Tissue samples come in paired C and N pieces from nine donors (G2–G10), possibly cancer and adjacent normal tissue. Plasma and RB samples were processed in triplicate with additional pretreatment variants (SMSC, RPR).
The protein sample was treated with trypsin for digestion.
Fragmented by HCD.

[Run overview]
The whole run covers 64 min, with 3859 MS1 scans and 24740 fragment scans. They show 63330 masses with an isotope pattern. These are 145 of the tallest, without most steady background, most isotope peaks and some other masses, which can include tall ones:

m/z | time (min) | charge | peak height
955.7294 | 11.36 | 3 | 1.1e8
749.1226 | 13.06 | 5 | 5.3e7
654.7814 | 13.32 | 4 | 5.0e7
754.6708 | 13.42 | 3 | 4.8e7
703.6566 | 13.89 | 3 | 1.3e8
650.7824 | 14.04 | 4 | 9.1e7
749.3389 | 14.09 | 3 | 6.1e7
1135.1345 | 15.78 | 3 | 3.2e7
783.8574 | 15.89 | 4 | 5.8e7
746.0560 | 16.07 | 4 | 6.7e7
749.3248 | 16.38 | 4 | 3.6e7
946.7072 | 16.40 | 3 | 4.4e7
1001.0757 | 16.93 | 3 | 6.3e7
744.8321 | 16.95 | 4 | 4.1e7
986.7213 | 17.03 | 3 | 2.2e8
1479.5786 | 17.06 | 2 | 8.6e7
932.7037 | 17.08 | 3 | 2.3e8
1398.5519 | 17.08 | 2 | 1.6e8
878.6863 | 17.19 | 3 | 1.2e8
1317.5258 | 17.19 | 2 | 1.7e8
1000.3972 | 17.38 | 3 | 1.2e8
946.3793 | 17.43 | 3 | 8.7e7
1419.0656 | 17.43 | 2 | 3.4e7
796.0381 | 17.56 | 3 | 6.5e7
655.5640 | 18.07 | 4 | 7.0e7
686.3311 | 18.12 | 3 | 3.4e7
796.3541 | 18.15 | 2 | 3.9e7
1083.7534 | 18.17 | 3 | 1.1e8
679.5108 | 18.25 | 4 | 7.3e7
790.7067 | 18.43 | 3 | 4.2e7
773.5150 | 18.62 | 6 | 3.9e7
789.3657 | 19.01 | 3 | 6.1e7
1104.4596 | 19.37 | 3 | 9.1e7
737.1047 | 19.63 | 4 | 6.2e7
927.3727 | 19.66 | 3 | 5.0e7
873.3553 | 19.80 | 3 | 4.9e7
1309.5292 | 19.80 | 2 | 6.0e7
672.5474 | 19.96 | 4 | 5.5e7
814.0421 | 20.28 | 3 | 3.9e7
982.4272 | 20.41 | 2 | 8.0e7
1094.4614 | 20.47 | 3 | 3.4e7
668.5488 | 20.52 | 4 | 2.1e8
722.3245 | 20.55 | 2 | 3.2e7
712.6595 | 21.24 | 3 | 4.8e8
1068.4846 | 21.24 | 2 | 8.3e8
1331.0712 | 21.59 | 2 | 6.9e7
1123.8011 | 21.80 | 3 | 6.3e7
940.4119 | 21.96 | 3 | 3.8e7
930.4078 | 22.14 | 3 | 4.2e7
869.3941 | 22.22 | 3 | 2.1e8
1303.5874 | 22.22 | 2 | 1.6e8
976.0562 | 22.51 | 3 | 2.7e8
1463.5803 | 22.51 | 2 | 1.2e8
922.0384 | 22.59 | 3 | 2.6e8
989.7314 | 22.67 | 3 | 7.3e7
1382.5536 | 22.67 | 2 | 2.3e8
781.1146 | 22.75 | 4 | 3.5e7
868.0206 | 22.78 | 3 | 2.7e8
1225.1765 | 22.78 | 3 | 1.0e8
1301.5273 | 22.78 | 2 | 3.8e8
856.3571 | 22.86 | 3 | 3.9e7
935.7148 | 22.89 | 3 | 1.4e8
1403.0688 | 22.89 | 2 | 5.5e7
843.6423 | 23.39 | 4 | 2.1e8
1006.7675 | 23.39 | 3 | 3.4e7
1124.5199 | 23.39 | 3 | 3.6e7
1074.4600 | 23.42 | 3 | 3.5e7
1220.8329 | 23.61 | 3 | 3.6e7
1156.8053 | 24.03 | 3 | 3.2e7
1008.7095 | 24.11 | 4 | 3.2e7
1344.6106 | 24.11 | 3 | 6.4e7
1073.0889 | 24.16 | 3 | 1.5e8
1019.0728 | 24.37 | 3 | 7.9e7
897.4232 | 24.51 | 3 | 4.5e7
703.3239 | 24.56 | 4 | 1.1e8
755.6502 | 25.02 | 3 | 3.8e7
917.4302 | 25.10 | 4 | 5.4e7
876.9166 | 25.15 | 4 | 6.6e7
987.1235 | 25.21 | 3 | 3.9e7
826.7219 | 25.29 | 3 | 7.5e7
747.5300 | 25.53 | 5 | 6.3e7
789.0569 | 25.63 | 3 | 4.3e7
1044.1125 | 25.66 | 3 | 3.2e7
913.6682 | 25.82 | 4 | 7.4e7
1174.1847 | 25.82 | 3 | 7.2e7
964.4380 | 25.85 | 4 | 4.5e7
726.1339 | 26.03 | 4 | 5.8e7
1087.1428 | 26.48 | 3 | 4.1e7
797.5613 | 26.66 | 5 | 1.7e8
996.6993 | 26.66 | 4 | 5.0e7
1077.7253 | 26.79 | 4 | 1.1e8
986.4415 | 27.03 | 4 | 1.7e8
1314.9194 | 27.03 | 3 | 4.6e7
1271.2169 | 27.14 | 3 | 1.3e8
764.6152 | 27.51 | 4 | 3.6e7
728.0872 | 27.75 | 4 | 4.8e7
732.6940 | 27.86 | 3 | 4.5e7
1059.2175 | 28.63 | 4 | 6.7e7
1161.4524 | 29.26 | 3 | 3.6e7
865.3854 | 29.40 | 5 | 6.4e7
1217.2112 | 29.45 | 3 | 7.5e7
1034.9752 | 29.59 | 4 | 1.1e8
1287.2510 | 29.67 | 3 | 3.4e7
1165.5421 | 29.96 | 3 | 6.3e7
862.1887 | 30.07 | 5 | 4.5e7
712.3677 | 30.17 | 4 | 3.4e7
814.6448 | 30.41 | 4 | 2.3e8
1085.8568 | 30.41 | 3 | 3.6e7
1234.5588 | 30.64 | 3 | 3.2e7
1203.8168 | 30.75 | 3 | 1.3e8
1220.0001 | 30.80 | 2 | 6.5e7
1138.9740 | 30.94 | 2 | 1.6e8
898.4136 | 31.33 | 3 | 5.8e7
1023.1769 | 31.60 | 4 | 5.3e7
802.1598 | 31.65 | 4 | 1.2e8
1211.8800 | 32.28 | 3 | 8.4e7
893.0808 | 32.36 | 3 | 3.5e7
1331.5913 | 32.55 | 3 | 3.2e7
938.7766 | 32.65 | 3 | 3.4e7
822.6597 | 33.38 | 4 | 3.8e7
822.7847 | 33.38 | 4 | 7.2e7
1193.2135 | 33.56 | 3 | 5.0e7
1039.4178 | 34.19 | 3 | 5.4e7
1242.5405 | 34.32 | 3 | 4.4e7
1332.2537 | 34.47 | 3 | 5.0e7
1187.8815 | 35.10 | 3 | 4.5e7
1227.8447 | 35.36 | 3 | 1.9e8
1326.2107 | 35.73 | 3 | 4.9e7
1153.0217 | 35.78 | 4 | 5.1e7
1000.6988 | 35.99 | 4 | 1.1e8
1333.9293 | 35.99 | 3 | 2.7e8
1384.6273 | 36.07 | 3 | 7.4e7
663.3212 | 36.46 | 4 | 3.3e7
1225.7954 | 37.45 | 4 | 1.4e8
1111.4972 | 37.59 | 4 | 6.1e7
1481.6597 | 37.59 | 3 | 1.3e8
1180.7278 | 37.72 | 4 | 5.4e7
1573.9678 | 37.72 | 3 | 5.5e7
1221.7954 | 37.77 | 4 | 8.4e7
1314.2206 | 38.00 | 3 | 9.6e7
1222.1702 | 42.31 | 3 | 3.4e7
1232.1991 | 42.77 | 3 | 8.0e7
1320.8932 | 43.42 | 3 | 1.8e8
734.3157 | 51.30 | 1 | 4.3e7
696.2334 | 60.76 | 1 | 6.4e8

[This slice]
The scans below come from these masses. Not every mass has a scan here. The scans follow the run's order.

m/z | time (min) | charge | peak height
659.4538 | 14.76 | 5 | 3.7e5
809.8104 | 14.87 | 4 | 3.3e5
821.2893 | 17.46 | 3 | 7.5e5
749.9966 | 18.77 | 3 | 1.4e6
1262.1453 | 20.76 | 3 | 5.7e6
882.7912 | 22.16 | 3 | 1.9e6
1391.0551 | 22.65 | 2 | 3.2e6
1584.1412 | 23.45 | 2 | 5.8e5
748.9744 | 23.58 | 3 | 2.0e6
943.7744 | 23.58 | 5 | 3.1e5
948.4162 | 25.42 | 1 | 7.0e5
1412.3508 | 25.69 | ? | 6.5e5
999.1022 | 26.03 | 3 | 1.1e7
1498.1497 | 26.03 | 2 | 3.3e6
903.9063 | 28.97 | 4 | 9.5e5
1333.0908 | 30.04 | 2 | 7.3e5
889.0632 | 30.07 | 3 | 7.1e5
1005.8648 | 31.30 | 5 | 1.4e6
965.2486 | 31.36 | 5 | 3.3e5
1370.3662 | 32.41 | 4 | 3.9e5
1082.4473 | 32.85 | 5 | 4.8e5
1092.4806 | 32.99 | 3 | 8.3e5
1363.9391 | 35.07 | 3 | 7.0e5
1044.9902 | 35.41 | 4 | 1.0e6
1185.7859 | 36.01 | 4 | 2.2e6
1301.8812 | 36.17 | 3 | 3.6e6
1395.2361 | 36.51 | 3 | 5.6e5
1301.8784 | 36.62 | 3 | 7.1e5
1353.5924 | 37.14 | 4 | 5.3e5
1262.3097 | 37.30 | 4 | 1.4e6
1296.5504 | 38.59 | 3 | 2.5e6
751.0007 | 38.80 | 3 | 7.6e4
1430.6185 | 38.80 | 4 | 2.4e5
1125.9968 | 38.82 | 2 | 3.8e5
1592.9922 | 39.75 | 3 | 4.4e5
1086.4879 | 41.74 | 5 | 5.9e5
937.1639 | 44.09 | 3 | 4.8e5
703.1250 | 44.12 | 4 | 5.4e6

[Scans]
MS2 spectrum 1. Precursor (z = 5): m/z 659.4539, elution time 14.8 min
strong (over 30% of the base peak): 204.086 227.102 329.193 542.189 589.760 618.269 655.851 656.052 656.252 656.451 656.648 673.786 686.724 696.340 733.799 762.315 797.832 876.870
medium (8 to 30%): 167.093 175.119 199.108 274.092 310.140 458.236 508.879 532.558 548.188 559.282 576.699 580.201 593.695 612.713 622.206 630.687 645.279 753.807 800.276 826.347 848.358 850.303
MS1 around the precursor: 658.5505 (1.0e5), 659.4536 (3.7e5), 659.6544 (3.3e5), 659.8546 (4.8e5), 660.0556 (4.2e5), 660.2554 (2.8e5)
Peptide candidates:
* C[Carbamidomethyl]SC[Carbamidomethyl]H[Carbamidomethyl]GHSEAC[Carbamidomethyl]EPETGAC[Carbamidomethyl]QGC[Carbamidomethyl]QHHTEGPR, 0.15
* C[Carbamidomethyl]SC[Carbamidomethyl]HGH[Carbamidomethyl]SEAC[Carbamidomethyl]EPETGAC[Carbamidomethyl]QGC[Carbamidomethyl]QHHTEGPR, 0.15
* C[Carbamidomethyl]SC[Carbamidomethyl]HGHSEAC[Carbamidomethyl]EPETGAC[Carbamidomethyl]QGC[Carbamidomethyl]QH[Carbamidomethyl]HTEGPR, 0.05
Labelled peaks for the first candidate: 175.119 y1 | 199.108 int. EP-CO | 227.102 int. EP | 329.193 y3 | 458.236 y4 | 542.189 b9 2+ | 559.282 y5 | 589.760 y10 2+ | 622.206 b10 2+ | 645.279 y11-NH3 2+ | 655.851 parent-H2O 5+ | 656.052 parent-NH3 5+ | 656.252 parent-NH3 5+ isotope | 656.451 parent-NH3 5+ 2nd isotope | 656.648 parent-NH3 5+ 3rd isotope | 686.724 b11 2+ | 696.340 y6 | 733.799 y12 2+ | 797.832 y14 2+ | 848.358 y15 2+ | 850.303 b14 2+

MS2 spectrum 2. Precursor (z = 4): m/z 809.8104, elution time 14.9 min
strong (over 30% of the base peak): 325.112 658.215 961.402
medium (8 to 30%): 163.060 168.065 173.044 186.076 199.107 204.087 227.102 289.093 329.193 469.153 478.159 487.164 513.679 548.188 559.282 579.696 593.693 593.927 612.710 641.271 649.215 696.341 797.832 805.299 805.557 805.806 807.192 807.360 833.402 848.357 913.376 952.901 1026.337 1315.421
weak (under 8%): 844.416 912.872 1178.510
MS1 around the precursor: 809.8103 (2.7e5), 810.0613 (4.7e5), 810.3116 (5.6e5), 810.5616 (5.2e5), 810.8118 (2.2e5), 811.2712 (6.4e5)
Peptide candidates:
* C[Carbamidomethyl]SC[Carbamidomethyl]HGHSEAC[Carbamidomethyl]EPETGAC[Carbamidomethyl]QGC[Carbamidomethyl]QHHTEGPR, 0.90
Labelled peaks: 199.107 int. EP-CO | 227.102 int. EP | 329.193 y3 | 469.153 b8-H2O 2+ | 478.159 b8 2+ | 513.679 b9 2+ | 548.188 b14 3+ | 559.282 y5 | 593.693 b10 2+ | 641.271 y17 3+ | 649.215 b11-H2O 2+ | 658.215 b11 2+ | 696.341 y6 | 797.832 y14 2+ | 805.299 parent-H2O 4+ | 805.557 parent-NH3 4+ | 805.806 parent-NH3 4+ isotope | 833.402 y7 | 848.357 y15 2+ | 912.872 y16 2+ | 913.376 y16 2+ isotope | 961.402 y17 2+ | 1178.510 y10 | 1315.421 b11

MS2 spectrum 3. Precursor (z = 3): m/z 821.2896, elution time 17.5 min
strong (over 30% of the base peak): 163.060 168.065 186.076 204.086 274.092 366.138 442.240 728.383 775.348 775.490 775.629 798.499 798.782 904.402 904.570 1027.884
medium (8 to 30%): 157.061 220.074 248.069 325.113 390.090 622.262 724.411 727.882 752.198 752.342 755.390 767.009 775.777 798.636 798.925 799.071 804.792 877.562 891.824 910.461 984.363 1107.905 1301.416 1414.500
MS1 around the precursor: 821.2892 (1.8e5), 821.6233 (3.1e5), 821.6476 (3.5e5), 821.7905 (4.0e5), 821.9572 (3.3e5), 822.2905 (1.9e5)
Peptide candidates:
* C[Carbamidomethyl]SC[Carbamidomethyl]SGQSSGHLC[Carbamidomethyl]EC[Carbamidomethyl]DDASC[Carbamidomethyl]ER, 0.90
Labelled peaks: 220.074 a2 | 248.069 b2 | 390.090 b3-H2O | 622.262 y5 | 804.792 y13 2+ | 891.824 y15 2+ | 984.363 y17 2+ | 1027.884 y18 2+ | 1107.905 y19 2+ | 1301.416 y10 | 1414.500 y11

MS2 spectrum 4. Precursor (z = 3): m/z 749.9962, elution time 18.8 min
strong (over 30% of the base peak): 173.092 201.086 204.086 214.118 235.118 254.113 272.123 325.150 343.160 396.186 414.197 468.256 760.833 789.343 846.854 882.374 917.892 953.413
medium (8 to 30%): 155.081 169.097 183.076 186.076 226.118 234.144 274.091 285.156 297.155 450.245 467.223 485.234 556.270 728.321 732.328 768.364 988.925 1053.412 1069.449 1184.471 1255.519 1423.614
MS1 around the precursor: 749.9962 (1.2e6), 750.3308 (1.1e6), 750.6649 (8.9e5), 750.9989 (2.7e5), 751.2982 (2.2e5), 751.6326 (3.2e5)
Peptide candidates:
* EAAAAAADGPPAADGEDGQDPHSK, 0.99
Labelled peaks: 155.081 int. GP | 169.097 int. PA | 173.092 a2 | 183.076 b2-H2O | 201.086 b2 | 214.118 int. AAA | 226.118 y4-NH3 2+ | 234.144 y2 | 235.118 int. PH | 254.113 b3-H2O | 272.123 b3 | 285.156 int. AAAA | 325.150 b4-H2O | 343.160 b4 | 396.186 b5-H2O | 414.197 b5 | 450.245 y4-H2O | 467.223 b6-H2O | 468.256 y4 | 485.234 b6 | 556.270 b7 | 728.321 b9 | 760.833 y15 2+ | 768.364 y7 | 789.343 y16 2+ | 846.854 y17 2+ | 882.374 y18 2+ | 917.892 y19 2+ | 953.413 y20 2+ | 988.925 y21 2+ | 1069.449 y10 | 1184.471 y11 | 1255.519 y12 | 1423.614 y14

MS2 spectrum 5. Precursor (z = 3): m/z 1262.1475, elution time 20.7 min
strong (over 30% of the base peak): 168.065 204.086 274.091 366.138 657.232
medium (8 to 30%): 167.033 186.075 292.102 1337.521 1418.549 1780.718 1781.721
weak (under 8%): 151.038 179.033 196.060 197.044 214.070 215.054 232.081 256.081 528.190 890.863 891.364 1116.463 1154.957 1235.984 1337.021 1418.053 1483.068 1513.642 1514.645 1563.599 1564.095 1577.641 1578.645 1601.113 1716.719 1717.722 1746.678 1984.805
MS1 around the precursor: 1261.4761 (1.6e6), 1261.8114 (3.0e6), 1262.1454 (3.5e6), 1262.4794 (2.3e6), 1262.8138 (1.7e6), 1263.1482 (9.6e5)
Peptide candidates: not identified

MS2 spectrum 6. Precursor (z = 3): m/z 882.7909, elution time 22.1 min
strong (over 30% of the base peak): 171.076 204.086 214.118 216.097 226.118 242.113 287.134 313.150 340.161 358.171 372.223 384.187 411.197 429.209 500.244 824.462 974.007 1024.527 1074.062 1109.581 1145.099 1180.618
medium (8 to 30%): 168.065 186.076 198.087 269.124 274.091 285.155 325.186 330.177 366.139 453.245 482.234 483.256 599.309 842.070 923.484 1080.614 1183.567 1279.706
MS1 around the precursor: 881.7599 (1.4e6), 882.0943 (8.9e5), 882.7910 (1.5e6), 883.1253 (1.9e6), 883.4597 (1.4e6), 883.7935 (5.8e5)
Peptide candidates:
* SGAAAAAVTTETAQHAQGAKPQVQPQK, 0.99
Labelled peaks: 198.087 b3-H2O | 214.118 int. AAA | 216.097 b3 | 226.118 int. PQ | 269.124 b4-H2O | 285.155 int. AAAA | 287.134 b4 | 325.186 int. PQV | 330.177 a5 | 340.161 b5-H2O | 358.171 b5 | 372.223 y3 | 411.197 b6-H2O | 429.209 b6 | 453.245 int. PQVQ | 482.234 b7-H2O | 483.256 y4-NH3 | 500.244 b7 | 599.309 b8 | 824.462 y7 | 923.484 y17 2+ | 974.007 y18 2+ | 1080.614 y10 | 1109.581 y21 2+ | 1145.099 y22 2+ | 1180.618 y23 2+ | 1279.706 y12

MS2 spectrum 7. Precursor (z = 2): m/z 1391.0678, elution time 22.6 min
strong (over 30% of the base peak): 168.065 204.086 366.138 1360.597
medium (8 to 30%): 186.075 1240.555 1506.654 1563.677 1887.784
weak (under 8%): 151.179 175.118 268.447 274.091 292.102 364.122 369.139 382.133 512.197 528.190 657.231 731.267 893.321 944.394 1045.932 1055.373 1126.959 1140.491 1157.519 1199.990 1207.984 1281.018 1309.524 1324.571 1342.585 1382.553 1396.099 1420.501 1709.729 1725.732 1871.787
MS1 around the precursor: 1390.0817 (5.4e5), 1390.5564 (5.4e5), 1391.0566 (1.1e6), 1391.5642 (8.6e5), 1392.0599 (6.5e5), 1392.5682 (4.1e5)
Peptide candidates: unknown

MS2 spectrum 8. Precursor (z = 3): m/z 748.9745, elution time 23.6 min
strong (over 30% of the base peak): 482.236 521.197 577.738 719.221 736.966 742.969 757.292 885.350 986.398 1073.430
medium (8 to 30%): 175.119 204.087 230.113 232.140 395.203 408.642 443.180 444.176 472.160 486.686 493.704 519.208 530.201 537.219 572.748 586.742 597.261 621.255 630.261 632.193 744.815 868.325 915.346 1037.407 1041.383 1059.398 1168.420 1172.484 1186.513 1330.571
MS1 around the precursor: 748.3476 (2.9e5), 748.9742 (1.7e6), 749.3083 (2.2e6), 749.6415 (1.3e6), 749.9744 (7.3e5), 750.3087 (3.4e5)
Peptide candidates:
* SSC[Carbamidomethyl]HC[Carbamidomethyl]SPVGSLSTQC[Carbamidomethyl]DSYGR, 0.99
Labelled peaks: 175.119 y1 | 230.113 int. TQ | 232.140 y2 | 395.203 y3 | 408.642 b7 2+ | 443.180 y7 2+ | 472.160 b4 | 482.236 y4 | 486.686 b9 2+ | 493.704 y8 2+ | 521.197 b10-H2O 2+ | 530.201 b10 2+ | 537.219 y9 2+ | 577.738 b11-H2O 2+ | 586.742 b11 2+ | 597.261 y5 | 621.255 b12-H2O 2+ | 630.261 b12 2+ | 632.193 b5 | 719.221 b6 | 742.969 parent-H2O 3+ | 744.815 b14 2+ | 757.292 y6 | 868.325 y7-NH3 | 885.350 y7 | 915.346 b8 | 986.398 y8 | 1041.383 b10-H2O | 1059.398 b10 | 1073.430 y9 | 1172.484 b11 | 1186.513 y10 | 1330.571 y12

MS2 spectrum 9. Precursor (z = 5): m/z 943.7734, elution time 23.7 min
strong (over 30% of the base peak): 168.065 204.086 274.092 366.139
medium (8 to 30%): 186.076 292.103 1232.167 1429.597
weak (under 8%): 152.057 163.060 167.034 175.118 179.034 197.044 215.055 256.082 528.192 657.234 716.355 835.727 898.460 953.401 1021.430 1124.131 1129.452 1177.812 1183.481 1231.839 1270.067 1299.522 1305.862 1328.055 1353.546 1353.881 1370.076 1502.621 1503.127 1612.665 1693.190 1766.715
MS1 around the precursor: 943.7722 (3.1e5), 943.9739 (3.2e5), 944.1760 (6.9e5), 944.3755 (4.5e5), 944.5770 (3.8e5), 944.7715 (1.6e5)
Peptide candidates: no reliable match

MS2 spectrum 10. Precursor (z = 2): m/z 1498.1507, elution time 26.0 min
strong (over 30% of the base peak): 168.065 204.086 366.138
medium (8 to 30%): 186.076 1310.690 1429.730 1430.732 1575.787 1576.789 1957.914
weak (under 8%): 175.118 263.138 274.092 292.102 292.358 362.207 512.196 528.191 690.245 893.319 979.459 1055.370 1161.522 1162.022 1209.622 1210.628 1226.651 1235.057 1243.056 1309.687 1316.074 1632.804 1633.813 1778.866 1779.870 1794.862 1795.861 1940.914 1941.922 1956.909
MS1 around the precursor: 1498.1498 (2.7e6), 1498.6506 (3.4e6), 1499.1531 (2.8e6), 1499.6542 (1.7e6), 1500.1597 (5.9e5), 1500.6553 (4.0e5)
Peptide candidates:
* VYVYALNQTR carrying about 1769 Da of N-glycan of unsettled composition, 0.90
Labelled peaks: 168.065 oxonium HexNAc-2H2O | 175.118 y1 | 186.076 oxonium HexNAc-H2O | 204.086 oxonium HexNAc | 263.138 b2 | 362.207 b3 | 366.138 oxonium HexHexNAc | 512.196 oxonium HexHexNAcFuc | 528.191 oxonium Hex2HexNAc | 1226.651 Y0 | 1429.730 Y1 | 1430.732 Y1 isotope | 1575.787 Y1+Fuc | 1576.789 Y1+Fuc isotope | 1632.804 Y2 | 1633.813 Y2 isotope | 1778.866 Y2+Fuc | 1779.870 Y2+Fuc isotope | 1794.862 Y3 | 1795.861 Y3 isotope | 1956.909 Y4

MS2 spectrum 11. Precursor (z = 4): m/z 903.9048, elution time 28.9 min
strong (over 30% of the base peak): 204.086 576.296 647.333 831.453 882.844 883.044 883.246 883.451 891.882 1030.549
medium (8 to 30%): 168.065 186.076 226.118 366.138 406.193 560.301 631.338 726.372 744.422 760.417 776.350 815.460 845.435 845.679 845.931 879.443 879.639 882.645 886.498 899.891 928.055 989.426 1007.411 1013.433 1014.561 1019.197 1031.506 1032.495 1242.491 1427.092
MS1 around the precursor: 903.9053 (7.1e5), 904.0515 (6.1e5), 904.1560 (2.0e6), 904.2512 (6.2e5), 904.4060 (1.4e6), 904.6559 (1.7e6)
Peptide candidates: no confident match

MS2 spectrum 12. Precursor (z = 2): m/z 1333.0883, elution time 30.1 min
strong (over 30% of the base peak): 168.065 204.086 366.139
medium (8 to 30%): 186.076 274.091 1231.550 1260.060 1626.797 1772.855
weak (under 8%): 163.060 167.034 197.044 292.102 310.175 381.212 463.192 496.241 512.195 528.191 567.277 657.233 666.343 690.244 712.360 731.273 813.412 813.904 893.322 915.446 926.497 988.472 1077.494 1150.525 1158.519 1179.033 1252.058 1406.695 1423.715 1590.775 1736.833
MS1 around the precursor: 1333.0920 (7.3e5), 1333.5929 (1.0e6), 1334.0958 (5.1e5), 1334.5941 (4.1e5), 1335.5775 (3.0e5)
Peptide candidates:
* AGPNGTLFVADAYK, glycosylated (about 1241 Da of glycan, composition uncertain), 0.90
Labelled peaks: 168.065 oxonium HexNAc-2H2O | 186.076 oxonium HexNAc-H2O | 204.086 oxonium HexNAc | 310.175 y2 | 366.139 oxonium HexHexNAc | 381.212 y3 | 496.241 y4 | 512.195 oxonium HexHexNAcFuc | 528.191 oxonium Hex2HexNAc | 567.277 y5 | 666.343 y6 | 712.360 Y0 2+ | 813.412 y7 | 813.904 Y1 2+ | 915.446 Y2 2+ | 926.497 y8 | 988.472 Y2+Fuc 2+ | 1077.494 Y4 2+ | 1158.519 Y5 2+ | 1423.715 Y0 | 1626.797 Y1 | 1772.855 Y1+Fuc

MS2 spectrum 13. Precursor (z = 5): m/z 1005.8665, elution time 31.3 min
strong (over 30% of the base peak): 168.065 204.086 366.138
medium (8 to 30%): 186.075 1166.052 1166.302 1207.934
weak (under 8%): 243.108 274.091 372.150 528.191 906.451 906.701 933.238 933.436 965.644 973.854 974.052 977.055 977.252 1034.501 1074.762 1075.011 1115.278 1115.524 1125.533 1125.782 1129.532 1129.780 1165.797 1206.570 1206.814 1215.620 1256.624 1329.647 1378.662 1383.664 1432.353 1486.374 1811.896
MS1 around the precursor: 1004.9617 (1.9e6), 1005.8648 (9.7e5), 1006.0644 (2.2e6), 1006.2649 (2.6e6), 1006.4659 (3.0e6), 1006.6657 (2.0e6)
Peptide candidates: no confident match

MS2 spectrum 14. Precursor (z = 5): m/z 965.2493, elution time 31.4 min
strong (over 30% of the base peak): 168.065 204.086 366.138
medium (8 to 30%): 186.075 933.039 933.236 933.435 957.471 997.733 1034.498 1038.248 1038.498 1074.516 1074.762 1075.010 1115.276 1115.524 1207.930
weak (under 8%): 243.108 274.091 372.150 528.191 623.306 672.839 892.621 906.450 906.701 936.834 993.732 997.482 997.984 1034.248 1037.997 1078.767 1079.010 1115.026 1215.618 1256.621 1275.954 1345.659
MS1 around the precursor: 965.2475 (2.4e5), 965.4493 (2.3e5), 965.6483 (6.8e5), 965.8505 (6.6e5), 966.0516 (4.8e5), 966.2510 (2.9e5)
Peptide candidates: none found

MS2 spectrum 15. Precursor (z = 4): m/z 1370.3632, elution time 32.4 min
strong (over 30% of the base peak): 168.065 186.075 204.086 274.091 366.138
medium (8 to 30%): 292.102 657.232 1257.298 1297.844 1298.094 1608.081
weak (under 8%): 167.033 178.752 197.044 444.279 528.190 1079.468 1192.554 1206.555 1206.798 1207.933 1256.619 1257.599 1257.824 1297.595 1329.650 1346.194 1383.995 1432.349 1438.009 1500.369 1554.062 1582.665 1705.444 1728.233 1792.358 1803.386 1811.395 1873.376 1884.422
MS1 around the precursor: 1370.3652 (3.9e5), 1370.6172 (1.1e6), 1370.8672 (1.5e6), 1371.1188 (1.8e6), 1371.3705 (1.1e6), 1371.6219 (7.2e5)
Peptide candidates: no reliable match

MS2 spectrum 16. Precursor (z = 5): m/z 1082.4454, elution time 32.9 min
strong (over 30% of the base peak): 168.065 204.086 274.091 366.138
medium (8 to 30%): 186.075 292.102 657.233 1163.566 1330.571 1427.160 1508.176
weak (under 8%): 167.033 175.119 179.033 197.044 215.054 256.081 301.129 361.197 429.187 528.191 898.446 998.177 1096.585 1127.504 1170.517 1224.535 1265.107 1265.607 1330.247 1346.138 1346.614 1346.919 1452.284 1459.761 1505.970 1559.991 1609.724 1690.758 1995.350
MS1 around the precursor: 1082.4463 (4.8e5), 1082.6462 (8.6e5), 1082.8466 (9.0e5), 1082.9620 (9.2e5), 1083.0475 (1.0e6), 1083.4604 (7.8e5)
Peptide candidates:
* EGYSNISYIVVNHQGISSR, glycosylated (about 3285 Da of glycan, composition uncertain), 0.90
Labelled peaks: 168.065 oxonium HexNAc-2H2O | 175.119 y1 | 186.075 oxonium HexNAc-H2O | 204.086 oxonium HexNAc | 274.091 oxonium NeuAc-H2O | 292.102 oxonium NeuAc | 366.138 oxonium HexHexNAc | 528.191 oxonium Hex2HexNAc | 657.233 oxonium HexHexNAcNeuAc | 898.446 y8 | 1096.585 y10 | 1163.566 Y1 2+ | 1265.107 Y2 2+ | 1265.607 Y2 2+ isotope | 1346.138 Y3 2+ | 1427.160 Y4 2+ | 1459.761 y13 | 1508.176 Y5 2+

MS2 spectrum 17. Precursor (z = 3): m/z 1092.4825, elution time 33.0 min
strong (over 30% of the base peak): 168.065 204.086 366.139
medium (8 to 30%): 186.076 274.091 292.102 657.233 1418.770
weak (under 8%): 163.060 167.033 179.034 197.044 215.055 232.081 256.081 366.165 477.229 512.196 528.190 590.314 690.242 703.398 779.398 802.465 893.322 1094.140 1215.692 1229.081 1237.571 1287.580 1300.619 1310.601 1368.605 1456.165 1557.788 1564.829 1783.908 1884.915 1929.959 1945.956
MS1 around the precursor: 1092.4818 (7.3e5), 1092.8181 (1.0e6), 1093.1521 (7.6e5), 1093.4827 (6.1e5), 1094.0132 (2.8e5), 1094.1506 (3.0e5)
Peptide candidates:
* N[Glycan:HexNAc4Hex5Fuc1NeuAc1]LSVVILGASDK, 0.90
Labelled peaks: 168.065 oxonium HexNAc-2H2O | 186.076 oxonium HexNAc-H2O | 204.086 oxonium HexNAc | 274.091 oxonium NeuAc-H2O | 292.102 oxonium NeuAc | 366.139 oxonium HexHexNAc | 477.229 y5 | 512.196 oxonium HexHexNAcFuc | 528.190 oxonium Hex2HexNAc | 590.314 y6 | 657.233 oxonium HexHexNAcNeuAc | 703.398 y7 | 802.465 y8 | 1215.692 Y0 | 1418.770 Y1 | 1564.829 Y1+Fuc | 1783.908 Y3 | 1945.956 Y4

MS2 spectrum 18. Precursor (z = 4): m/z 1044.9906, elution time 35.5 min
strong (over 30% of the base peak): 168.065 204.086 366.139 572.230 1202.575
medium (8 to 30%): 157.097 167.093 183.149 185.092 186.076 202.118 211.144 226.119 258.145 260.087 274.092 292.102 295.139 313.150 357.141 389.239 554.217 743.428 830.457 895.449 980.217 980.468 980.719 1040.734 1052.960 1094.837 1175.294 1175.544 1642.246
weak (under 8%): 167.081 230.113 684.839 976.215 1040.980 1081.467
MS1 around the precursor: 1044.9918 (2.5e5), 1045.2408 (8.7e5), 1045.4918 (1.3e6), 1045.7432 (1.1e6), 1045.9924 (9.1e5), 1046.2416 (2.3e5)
Peptide candidates:
* SGDPSQPLLPQH[Carbamidomethyl]SSLETQLFC[Carbamidomethyl]EQGDGGTEGHSPSGILEK, 0.25
* SGDPSQPLLPQHSSLE[Carbamidomethyl]TQLFC[Carbamidomethyl]EQGDGGTEGHSPSGILEK, 0.05
Labelled peaks for the first candidate: 258.145 y2-H2O | 260.087 b3 | 295.139 int. PSQ-H2O | 313.150 int. PSQ | 357.141 b4 | 389.239 y3 | 554.217 b6-H2O | 572.230 b6 | 684.839 y14 2+ | 743.428 y7 | 830.457 y8 | 895.449 b9 | 980.217 y36 4+ | 980.468 b18 2+ | 1040.734 parent-NH3 4+ | 1040.980 parent-NH3 4+ isotope | 1052.960 y20 2+ | 1094.837 y30 3+ | 1202.575 y33 3+

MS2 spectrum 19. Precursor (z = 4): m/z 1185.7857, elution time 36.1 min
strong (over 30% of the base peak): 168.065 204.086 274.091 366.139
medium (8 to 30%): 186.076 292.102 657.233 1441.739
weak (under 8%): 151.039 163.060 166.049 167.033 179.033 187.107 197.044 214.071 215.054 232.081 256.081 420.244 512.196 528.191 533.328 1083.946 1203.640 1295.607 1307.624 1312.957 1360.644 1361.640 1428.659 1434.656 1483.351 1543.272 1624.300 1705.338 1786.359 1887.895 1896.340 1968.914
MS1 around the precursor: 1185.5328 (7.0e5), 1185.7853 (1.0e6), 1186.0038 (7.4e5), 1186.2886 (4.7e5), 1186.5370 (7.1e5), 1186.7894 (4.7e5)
Peptide candidates: no confident match

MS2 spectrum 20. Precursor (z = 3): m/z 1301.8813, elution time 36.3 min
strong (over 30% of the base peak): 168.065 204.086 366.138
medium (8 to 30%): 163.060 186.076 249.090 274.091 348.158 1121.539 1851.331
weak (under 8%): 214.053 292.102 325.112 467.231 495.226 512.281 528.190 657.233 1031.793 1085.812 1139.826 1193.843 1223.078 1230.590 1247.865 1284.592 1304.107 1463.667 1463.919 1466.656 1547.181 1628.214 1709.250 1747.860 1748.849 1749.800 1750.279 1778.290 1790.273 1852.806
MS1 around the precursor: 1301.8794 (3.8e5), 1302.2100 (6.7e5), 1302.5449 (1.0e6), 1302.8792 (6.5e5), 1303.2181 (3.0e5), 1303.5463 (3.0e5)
Peptide candidates:
* TM[Oxidation]VFPVMYLNESVHIDK plus an N-glycan near 1865 Da; its composition is open, 0.90
Labelled peaks: 168.065 oxonium HexNAc-2H2O | 186.076 oxonium HexNAc-H2O | 204.086 oxonium HexNAc | 249.090 b2 | 348.158 b3 | 366.138 oxonium HexHexNAc | 467.231 a4 | 495.226 b4 | 512.281 y4 | 528.190 oxonium Hex2HexNAc | 1121.539 Y1 2+ | 1223.078 Y2 2+ | 1304.107 Y3 2+

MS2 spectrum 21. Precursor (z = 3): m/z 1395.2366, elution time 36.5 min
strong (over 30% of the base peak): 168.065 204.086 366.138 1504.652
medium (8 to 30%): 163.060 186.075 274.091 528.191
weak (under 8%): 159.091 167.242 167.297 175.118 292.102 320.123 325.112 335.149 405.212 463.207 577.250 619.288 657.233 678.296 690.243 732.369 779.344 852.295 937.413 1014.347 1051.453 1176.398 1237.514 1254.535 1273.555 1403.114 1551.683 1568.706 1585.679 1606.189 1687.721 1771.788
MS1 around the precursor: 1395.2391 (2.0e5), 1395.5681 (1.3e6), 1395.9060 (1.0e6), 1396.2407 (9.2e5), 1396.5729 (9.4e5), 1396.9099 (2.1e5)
Peptide candidates:
* FDGLWIDM[Oxidation]NEPSSFVNGTTTNQC[Carbamidomethyl]R plus an N-glycan near 1378 Da; its composition is open, 0.90
Labelled peaks: 159.091 imm(W) | 168.065 oxonium HexNAc-2H2O | 175.118 y1 | 186.075 oxonium HexNAc-H2O | 204.086 oxonium HexNAc | 320.123 b3 | 335.149 y2 | 366.138 oxonium HexHexNAc | 463.207 y3 | 528.191 oxonium Hex2HexNAc | 577.250 y4 | 619.288 b5 | 678.296 y5 | 732.369 b6 | 779.344 y6 | 937.413 y8 | 1051.453 y9 | 1237.514 b10 | 1403.114 Y0 2+ | 1504.652 Y1 2+ | 1551.683 y14-NH3 | 1568.706 y14 | 1606.189 Y2 2+

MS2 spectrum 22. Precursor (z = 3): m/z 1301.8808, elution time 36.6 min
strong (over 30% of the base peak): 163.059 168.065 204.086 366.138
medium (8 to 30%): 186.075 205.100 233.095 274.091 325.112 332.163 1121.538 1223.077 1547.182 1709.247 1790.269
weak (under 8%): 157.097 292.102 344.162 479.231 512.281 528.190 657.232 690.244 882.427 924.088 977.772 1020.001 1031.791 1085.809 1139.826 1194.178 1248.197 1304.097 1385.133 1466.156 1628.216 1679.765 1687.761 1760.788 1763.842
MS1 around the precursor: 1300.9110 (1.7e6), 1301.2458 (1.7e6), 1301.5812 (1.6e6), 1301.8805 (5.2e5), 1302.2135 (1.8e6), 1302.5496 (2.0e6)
Peptide candidates:
* TMVFPVM[Oxidation]YLNESVHIDK plus an N-glycan near 1865 Da; its composition is open, 0.90
Labelled peaks: 168.065 oxonium HexNAc-2H2O | 186.075 oxonium HexNAc-H2O | 204.086 oxonium HexNAc | 205.100 a2 | 233.095 b2 | 332.163 b3 | 344.162 int. PVM[Oxidation] | 366.138 oxonium HexHexNAc | 479.231 b4 | 512.281 y4 | 528.190 oxonium Hex2HexNAc | 977.772 Y5 3+ | 1020.001 Y0 2+ | 1121.538 Y1 2+ | 1223.077 Y2 2+ | 1304.097 Y3 2+ | 1385.133 Y4 2+ | 1466.156 Y5 2+

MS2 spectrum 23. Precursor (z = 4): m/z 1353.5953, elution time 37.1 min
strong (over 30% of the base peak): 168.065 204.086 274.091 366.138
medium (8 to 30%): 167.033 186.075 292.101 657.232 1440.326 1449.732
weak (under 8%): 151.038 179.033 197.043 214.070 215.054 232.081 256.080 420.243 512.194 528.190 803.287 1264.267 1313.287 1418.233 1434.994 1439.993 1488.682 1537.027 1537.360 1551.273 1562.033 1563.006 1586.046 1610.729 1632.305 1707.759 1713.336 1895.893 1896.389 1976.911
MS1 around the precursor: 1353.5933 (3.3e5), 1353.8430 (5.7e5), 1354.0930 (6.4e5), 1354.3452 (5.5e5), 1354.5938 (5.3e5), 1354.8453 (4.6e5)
Peptide candidates: unidentified

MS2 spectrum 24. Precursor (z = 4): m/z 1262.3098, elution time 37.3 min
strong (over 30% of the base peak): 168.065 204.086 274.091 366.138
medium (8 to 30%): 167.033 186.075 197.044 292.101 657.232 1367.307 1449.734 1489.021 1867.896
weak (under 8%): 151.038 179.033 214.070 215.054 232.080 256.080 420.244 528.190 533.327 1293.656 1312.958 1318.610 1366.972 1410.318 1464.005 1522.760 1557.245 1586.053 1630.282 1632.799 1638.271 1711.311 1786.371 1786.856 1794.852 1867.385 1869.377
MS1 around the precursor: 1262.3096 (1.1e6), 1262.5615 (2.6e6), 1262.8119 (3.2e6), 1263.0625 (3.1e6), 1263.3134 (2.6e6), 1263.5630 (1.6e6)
Peptide candidates: no reliable match

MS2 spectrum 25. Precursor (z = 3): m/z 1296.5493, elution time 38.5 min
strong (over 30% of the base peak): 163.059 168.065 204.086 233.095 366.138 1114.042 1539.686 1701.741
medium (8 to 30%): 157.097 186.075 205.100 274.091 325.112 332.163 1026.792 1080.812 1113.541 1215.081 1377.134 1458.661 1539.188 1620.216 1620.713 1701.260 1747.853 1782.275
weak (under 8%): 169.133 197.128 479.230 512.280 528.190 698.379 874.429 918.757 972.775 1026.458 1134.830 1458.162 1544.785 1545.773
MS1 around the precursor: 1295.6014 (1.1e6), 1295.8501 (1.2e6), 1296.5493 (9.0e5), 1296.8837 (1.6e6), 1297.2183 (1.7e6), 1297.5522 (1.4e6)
Peptide candidates:
* TMVFPVMYLNESVHIDK carrying about 1865 Da of N-glycan of unsettled composition, 0.90
Labelled peaks: 168.065 oxonium HexNAc-2H2O | 169.133 int. PV-CO | 186.075 oxonium HexNAc-H2O | 197.128 int. PV | 204.086 oxonium HexNAc | 205.100 a2 | 233.095 b2 | 332.163 b3 | 366.138 oxonium HexHexNAc | 479.230 b4 | 512.280 y4 | 528.190 oxonium Hex2HexNAc | 698.379 y6 | 1113.541 Y1 2+ | 1114.042 Y1 2+ isotope | 1215.081 Y2 2+ | 1377.134 Y4 2+ | 1458.162 Y5 2+ | 1458.661 Y5 2+ isotope | 1544.785 y13

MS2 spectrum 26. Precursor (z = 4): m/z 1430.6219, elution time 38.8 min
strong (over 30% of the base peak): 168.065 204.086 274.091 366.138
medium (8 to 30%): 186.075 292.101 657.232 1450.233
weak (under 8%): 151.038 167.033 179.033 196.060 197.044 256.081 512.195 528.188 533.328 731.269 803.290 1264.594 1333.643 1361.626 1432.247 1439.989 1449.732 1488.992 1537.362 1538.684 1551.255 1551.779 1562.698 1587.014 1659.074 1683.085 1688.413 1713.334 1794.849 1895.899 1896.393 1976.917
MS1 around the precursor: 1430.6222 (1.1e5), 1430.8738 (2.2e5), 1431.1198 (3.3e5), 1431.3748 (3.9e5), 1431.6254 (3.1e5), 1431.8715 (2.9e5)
Peptide candidates: unidentified

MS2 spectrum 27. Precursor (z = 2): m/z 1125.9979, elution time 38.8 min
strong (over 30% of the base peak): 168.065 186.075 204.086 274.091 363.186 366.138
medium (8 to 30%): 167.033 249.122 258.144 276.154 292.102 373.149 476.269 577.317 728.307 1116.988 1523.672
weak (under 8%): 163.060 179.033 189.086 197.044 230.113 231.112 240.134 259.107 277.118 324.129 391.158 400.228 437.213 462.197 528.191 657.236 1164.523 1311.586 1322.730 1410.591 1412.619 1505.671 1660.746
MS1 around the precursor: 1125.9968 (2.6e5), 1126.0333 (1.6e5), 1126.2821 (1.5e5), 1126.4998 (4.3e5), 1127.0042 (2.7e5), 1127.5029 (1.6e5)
Peptide candidates:
* EFNAETFTFHADIC[Trioxidation]TLSEK, 0.90
Labelled peaks: 249.122 a2 | 258.144 y2-H2O | 259.107 b2-H2O | 276.154 y2 | 277.118 b2 | 324.129 int. HAD | 363.186 y3 | 373.149 b3-H2O | 391.158 b3 | 437.213 int. HADI | 462.197 b4 | 476.269 y4 | 577.317 y5 | 728.307 y6 | 1116.988 parent-H2O 2+ | 1164.523 y10 | 1311.586 y11 | 1410.591 b12 | 1412.619 y12 | 1505.671 b13-H2O | 1523.672 b13 | 1660.746 y14

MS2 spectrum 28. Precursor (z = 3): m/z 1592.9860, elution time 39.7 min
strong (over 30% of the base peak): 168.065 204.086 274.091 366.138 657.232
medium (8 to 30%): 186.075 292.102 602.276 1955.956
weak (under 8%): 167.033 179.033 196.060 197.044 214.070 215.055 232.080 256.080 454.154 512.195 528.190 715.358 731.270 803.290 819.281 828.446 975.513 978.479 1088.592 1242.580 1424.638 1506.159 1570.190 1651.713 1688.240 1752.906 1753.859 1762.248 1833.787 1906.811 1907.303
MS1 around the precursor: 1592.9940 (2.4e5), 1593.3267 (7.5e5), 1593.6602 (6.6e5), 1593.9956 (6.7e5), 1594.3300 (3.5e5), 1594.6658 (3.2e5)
Peptide candidates:
* YTGNASALFILPDQDK with an N-glycan of about 3024 Da, composition not settled, 0.90
Labelled peaks: 168.065 oxonium HexNAc-2H2O | 186.075 oxonium HexNAc-H2O | 204.086 oxonium HexNAc | 274.091 oxonium NeuAc-H2O | 292.102 oxonium NeuAc | 366.138 oxonium HexHexNAc | 512.195 oxonium HexHexNAcFuc | 528.190 oxonium Hex2HexNAc | 602.276 y5 | 657.232 oxonium HexHexNAcNeuAc | 715.358 y6 | 828.446 y7 | 975.513 y8 | 978.479 Y1 2+ | 1088.592 y9 | 1752.906 Y0 | 1955.956 Y1

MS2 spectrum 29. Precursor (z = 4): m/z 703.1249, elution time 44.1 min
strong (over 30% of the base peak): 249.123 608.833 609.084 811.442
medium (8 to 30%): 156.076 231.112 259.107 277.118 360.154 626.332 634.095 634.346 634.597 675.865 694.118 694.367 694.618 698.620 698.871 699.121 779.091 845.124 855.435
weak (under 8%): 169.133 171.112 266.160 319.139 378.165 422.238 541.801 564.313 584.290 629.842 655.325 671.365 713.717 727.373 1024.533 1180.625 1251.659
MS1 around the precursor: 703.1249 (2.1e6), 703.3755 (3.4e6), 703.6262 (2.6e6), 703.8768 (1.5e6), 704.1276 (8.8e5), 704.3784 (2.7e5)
Peptide candidates:
* EFTPPVQAAYQKVVAGVANALAHKYH, 0.90
Labelled peaks: 156.076 y1 | 171.112 int. VA | 249.123 a2 | 259.107 b2-H2O | 266.160 int. HK | 277.118 b2 | 319.139 y2 | 360.154 b3-H2O | 378.165 b3 | 422.238 int. PPVQ | 564.313 int. PPVQAA | 584.290 y4 | 608.833 y23 4+ | 609.084 y23 4+ isotope | 626.332 y12 2+ | 634.095 y24 4+ | 634.346 y24 4+ isotope | 634.597 y24 4+ 2nd isotope | 655.325 y5 | 675.865 y13 2+ | 698.620 parent-H2O 4+ | 698.871 parent-NH3 4+ | 699.121 parent-NH3 4+ isotope | 713.717 y20 3+ | 779.091 y22 3+ | 811.442 y23 3+ | 845.124 y24 3+ | 1024.533 y9 | 1180.625 y11 | 1251.659 y12

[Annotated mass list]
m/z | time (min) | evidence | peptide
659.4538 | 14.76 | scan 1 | C[Carbamidomethyl]SC[Carbamidomethyl]H[Carbamidomethyl]GHSEAC[Carbamidomethyl]EPETGAC[Carbamidomethyl]QGC[Carbamidomethyl]QHHTEGPR (only a guess)
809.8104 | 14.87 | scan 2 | C[Carbamidomethyl]SC[Carbamidomethyl]HGHSEAC[Carbamidomethyl]EPETGAC[Carbamidomethyl]QGC[Carbamidomethyl]QHHTEGPR
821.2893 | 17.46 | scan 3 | C[Carbamidomethyl]SC[Carbamidomethyl]SGQSSGHLC[Carbamidomethyl]EC[Carbamidomethyl]DDASC[Carbamidomethyl]ER
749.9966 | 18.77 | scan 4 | EAAAAAADGPPAADGEDGQDPHSK
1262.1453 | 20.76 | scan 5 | unknown
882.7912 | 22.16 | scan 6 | SGAAAAAVTTETAQHAQGAKPQVQPQK
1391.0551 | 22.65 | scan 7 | unknown
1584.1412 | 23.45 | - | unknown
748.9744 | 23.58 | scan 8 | SSC[Carbamidomethyl]HC[Carbamidomethyl]SPVGSLSTQC[Carbamidomethyl]DSYGR
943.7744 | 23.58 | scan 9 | unknown
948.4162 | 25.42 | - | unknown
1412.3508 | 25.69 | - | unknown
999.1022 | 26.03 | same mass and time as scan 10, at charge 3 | VYVYALNQTR, glycosylated (about 1769 Da of glycan, composition uncertain)
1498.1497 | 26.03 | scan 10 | VYVYALNQTR, glycosylated (about 1769 Da of glycan, composition uncertain)
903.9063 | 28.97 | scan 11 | unknown
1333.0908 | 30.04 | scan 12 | AGPNGTLFVADAYK with an N-glycan of about 1241 Da, composition not settled
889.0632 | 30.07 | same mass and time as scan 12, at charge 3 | AGPNGTLFVADAYK plus an N-glycan near 1241 Da; its composition is open
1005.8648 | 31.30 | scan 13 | unknown
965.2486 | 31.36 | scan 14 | unknown
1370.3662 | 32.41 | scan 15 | unknown
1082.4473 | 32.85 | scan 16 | EGYSNISYIVVNHQGISSR carrying about 3285 Da of N-glycan of unsettled composition
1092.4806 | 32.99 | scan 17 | N[Glycan:HexNAc4Hex5Fuc1NeuAc1]LSVVILGASDK
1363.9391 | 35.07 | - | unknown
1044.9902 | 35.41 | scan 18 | SGDPSQPLLPQH[Carbamidomethyl]SSLETQLFC[Carbamidomethyl]EQGDGGTEGHSPSGILEK (only a guess)
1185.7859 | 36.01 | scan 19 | unknown
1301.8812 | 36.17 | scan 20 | TM[Oxidation]VFPVMYLNESVHIDK carrying about 1865 Da of N-glycan of unsettled composition
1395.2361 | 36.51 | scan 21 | FDGLWIDM[Oxidation]NEPSSFVNGTTTNQC[Carbamidomethyl]R plus an N-glycan near 1378 Da; its composition is open
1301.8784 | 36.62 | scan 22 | TMVFPVM[Oxidation]YLNESVHIDK plus an N-glycan near 1865 Da; its composition is open
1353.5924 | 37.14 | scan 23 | unknown
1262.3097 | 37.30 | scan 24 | unknown
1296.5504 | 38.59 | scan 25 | TMVFPVMYLNESVHIDK carrying about 1865 Da of N-glycan of unsettled composition
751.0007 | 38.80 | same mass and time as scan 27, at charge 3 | EFNAETFTFHADIC[Trioxidation]TLSEK
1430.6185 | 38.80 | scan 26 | unknown
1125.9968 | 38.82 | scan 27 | EFNAETFTFHADIC[Trioxidation]TLSEK
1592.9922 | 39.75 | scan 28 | YTGNASALFILPDQDK, glycosylated (about 3024 Da of glycan, composition uncertain)
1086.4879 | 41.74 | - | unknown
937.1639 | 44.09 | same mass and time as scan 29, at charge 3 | EFTPPVQAAYQKVVAGVANALAHKYH
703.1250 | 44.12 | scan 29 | EFTPPVQAAYQKVVAGVANALAHKYH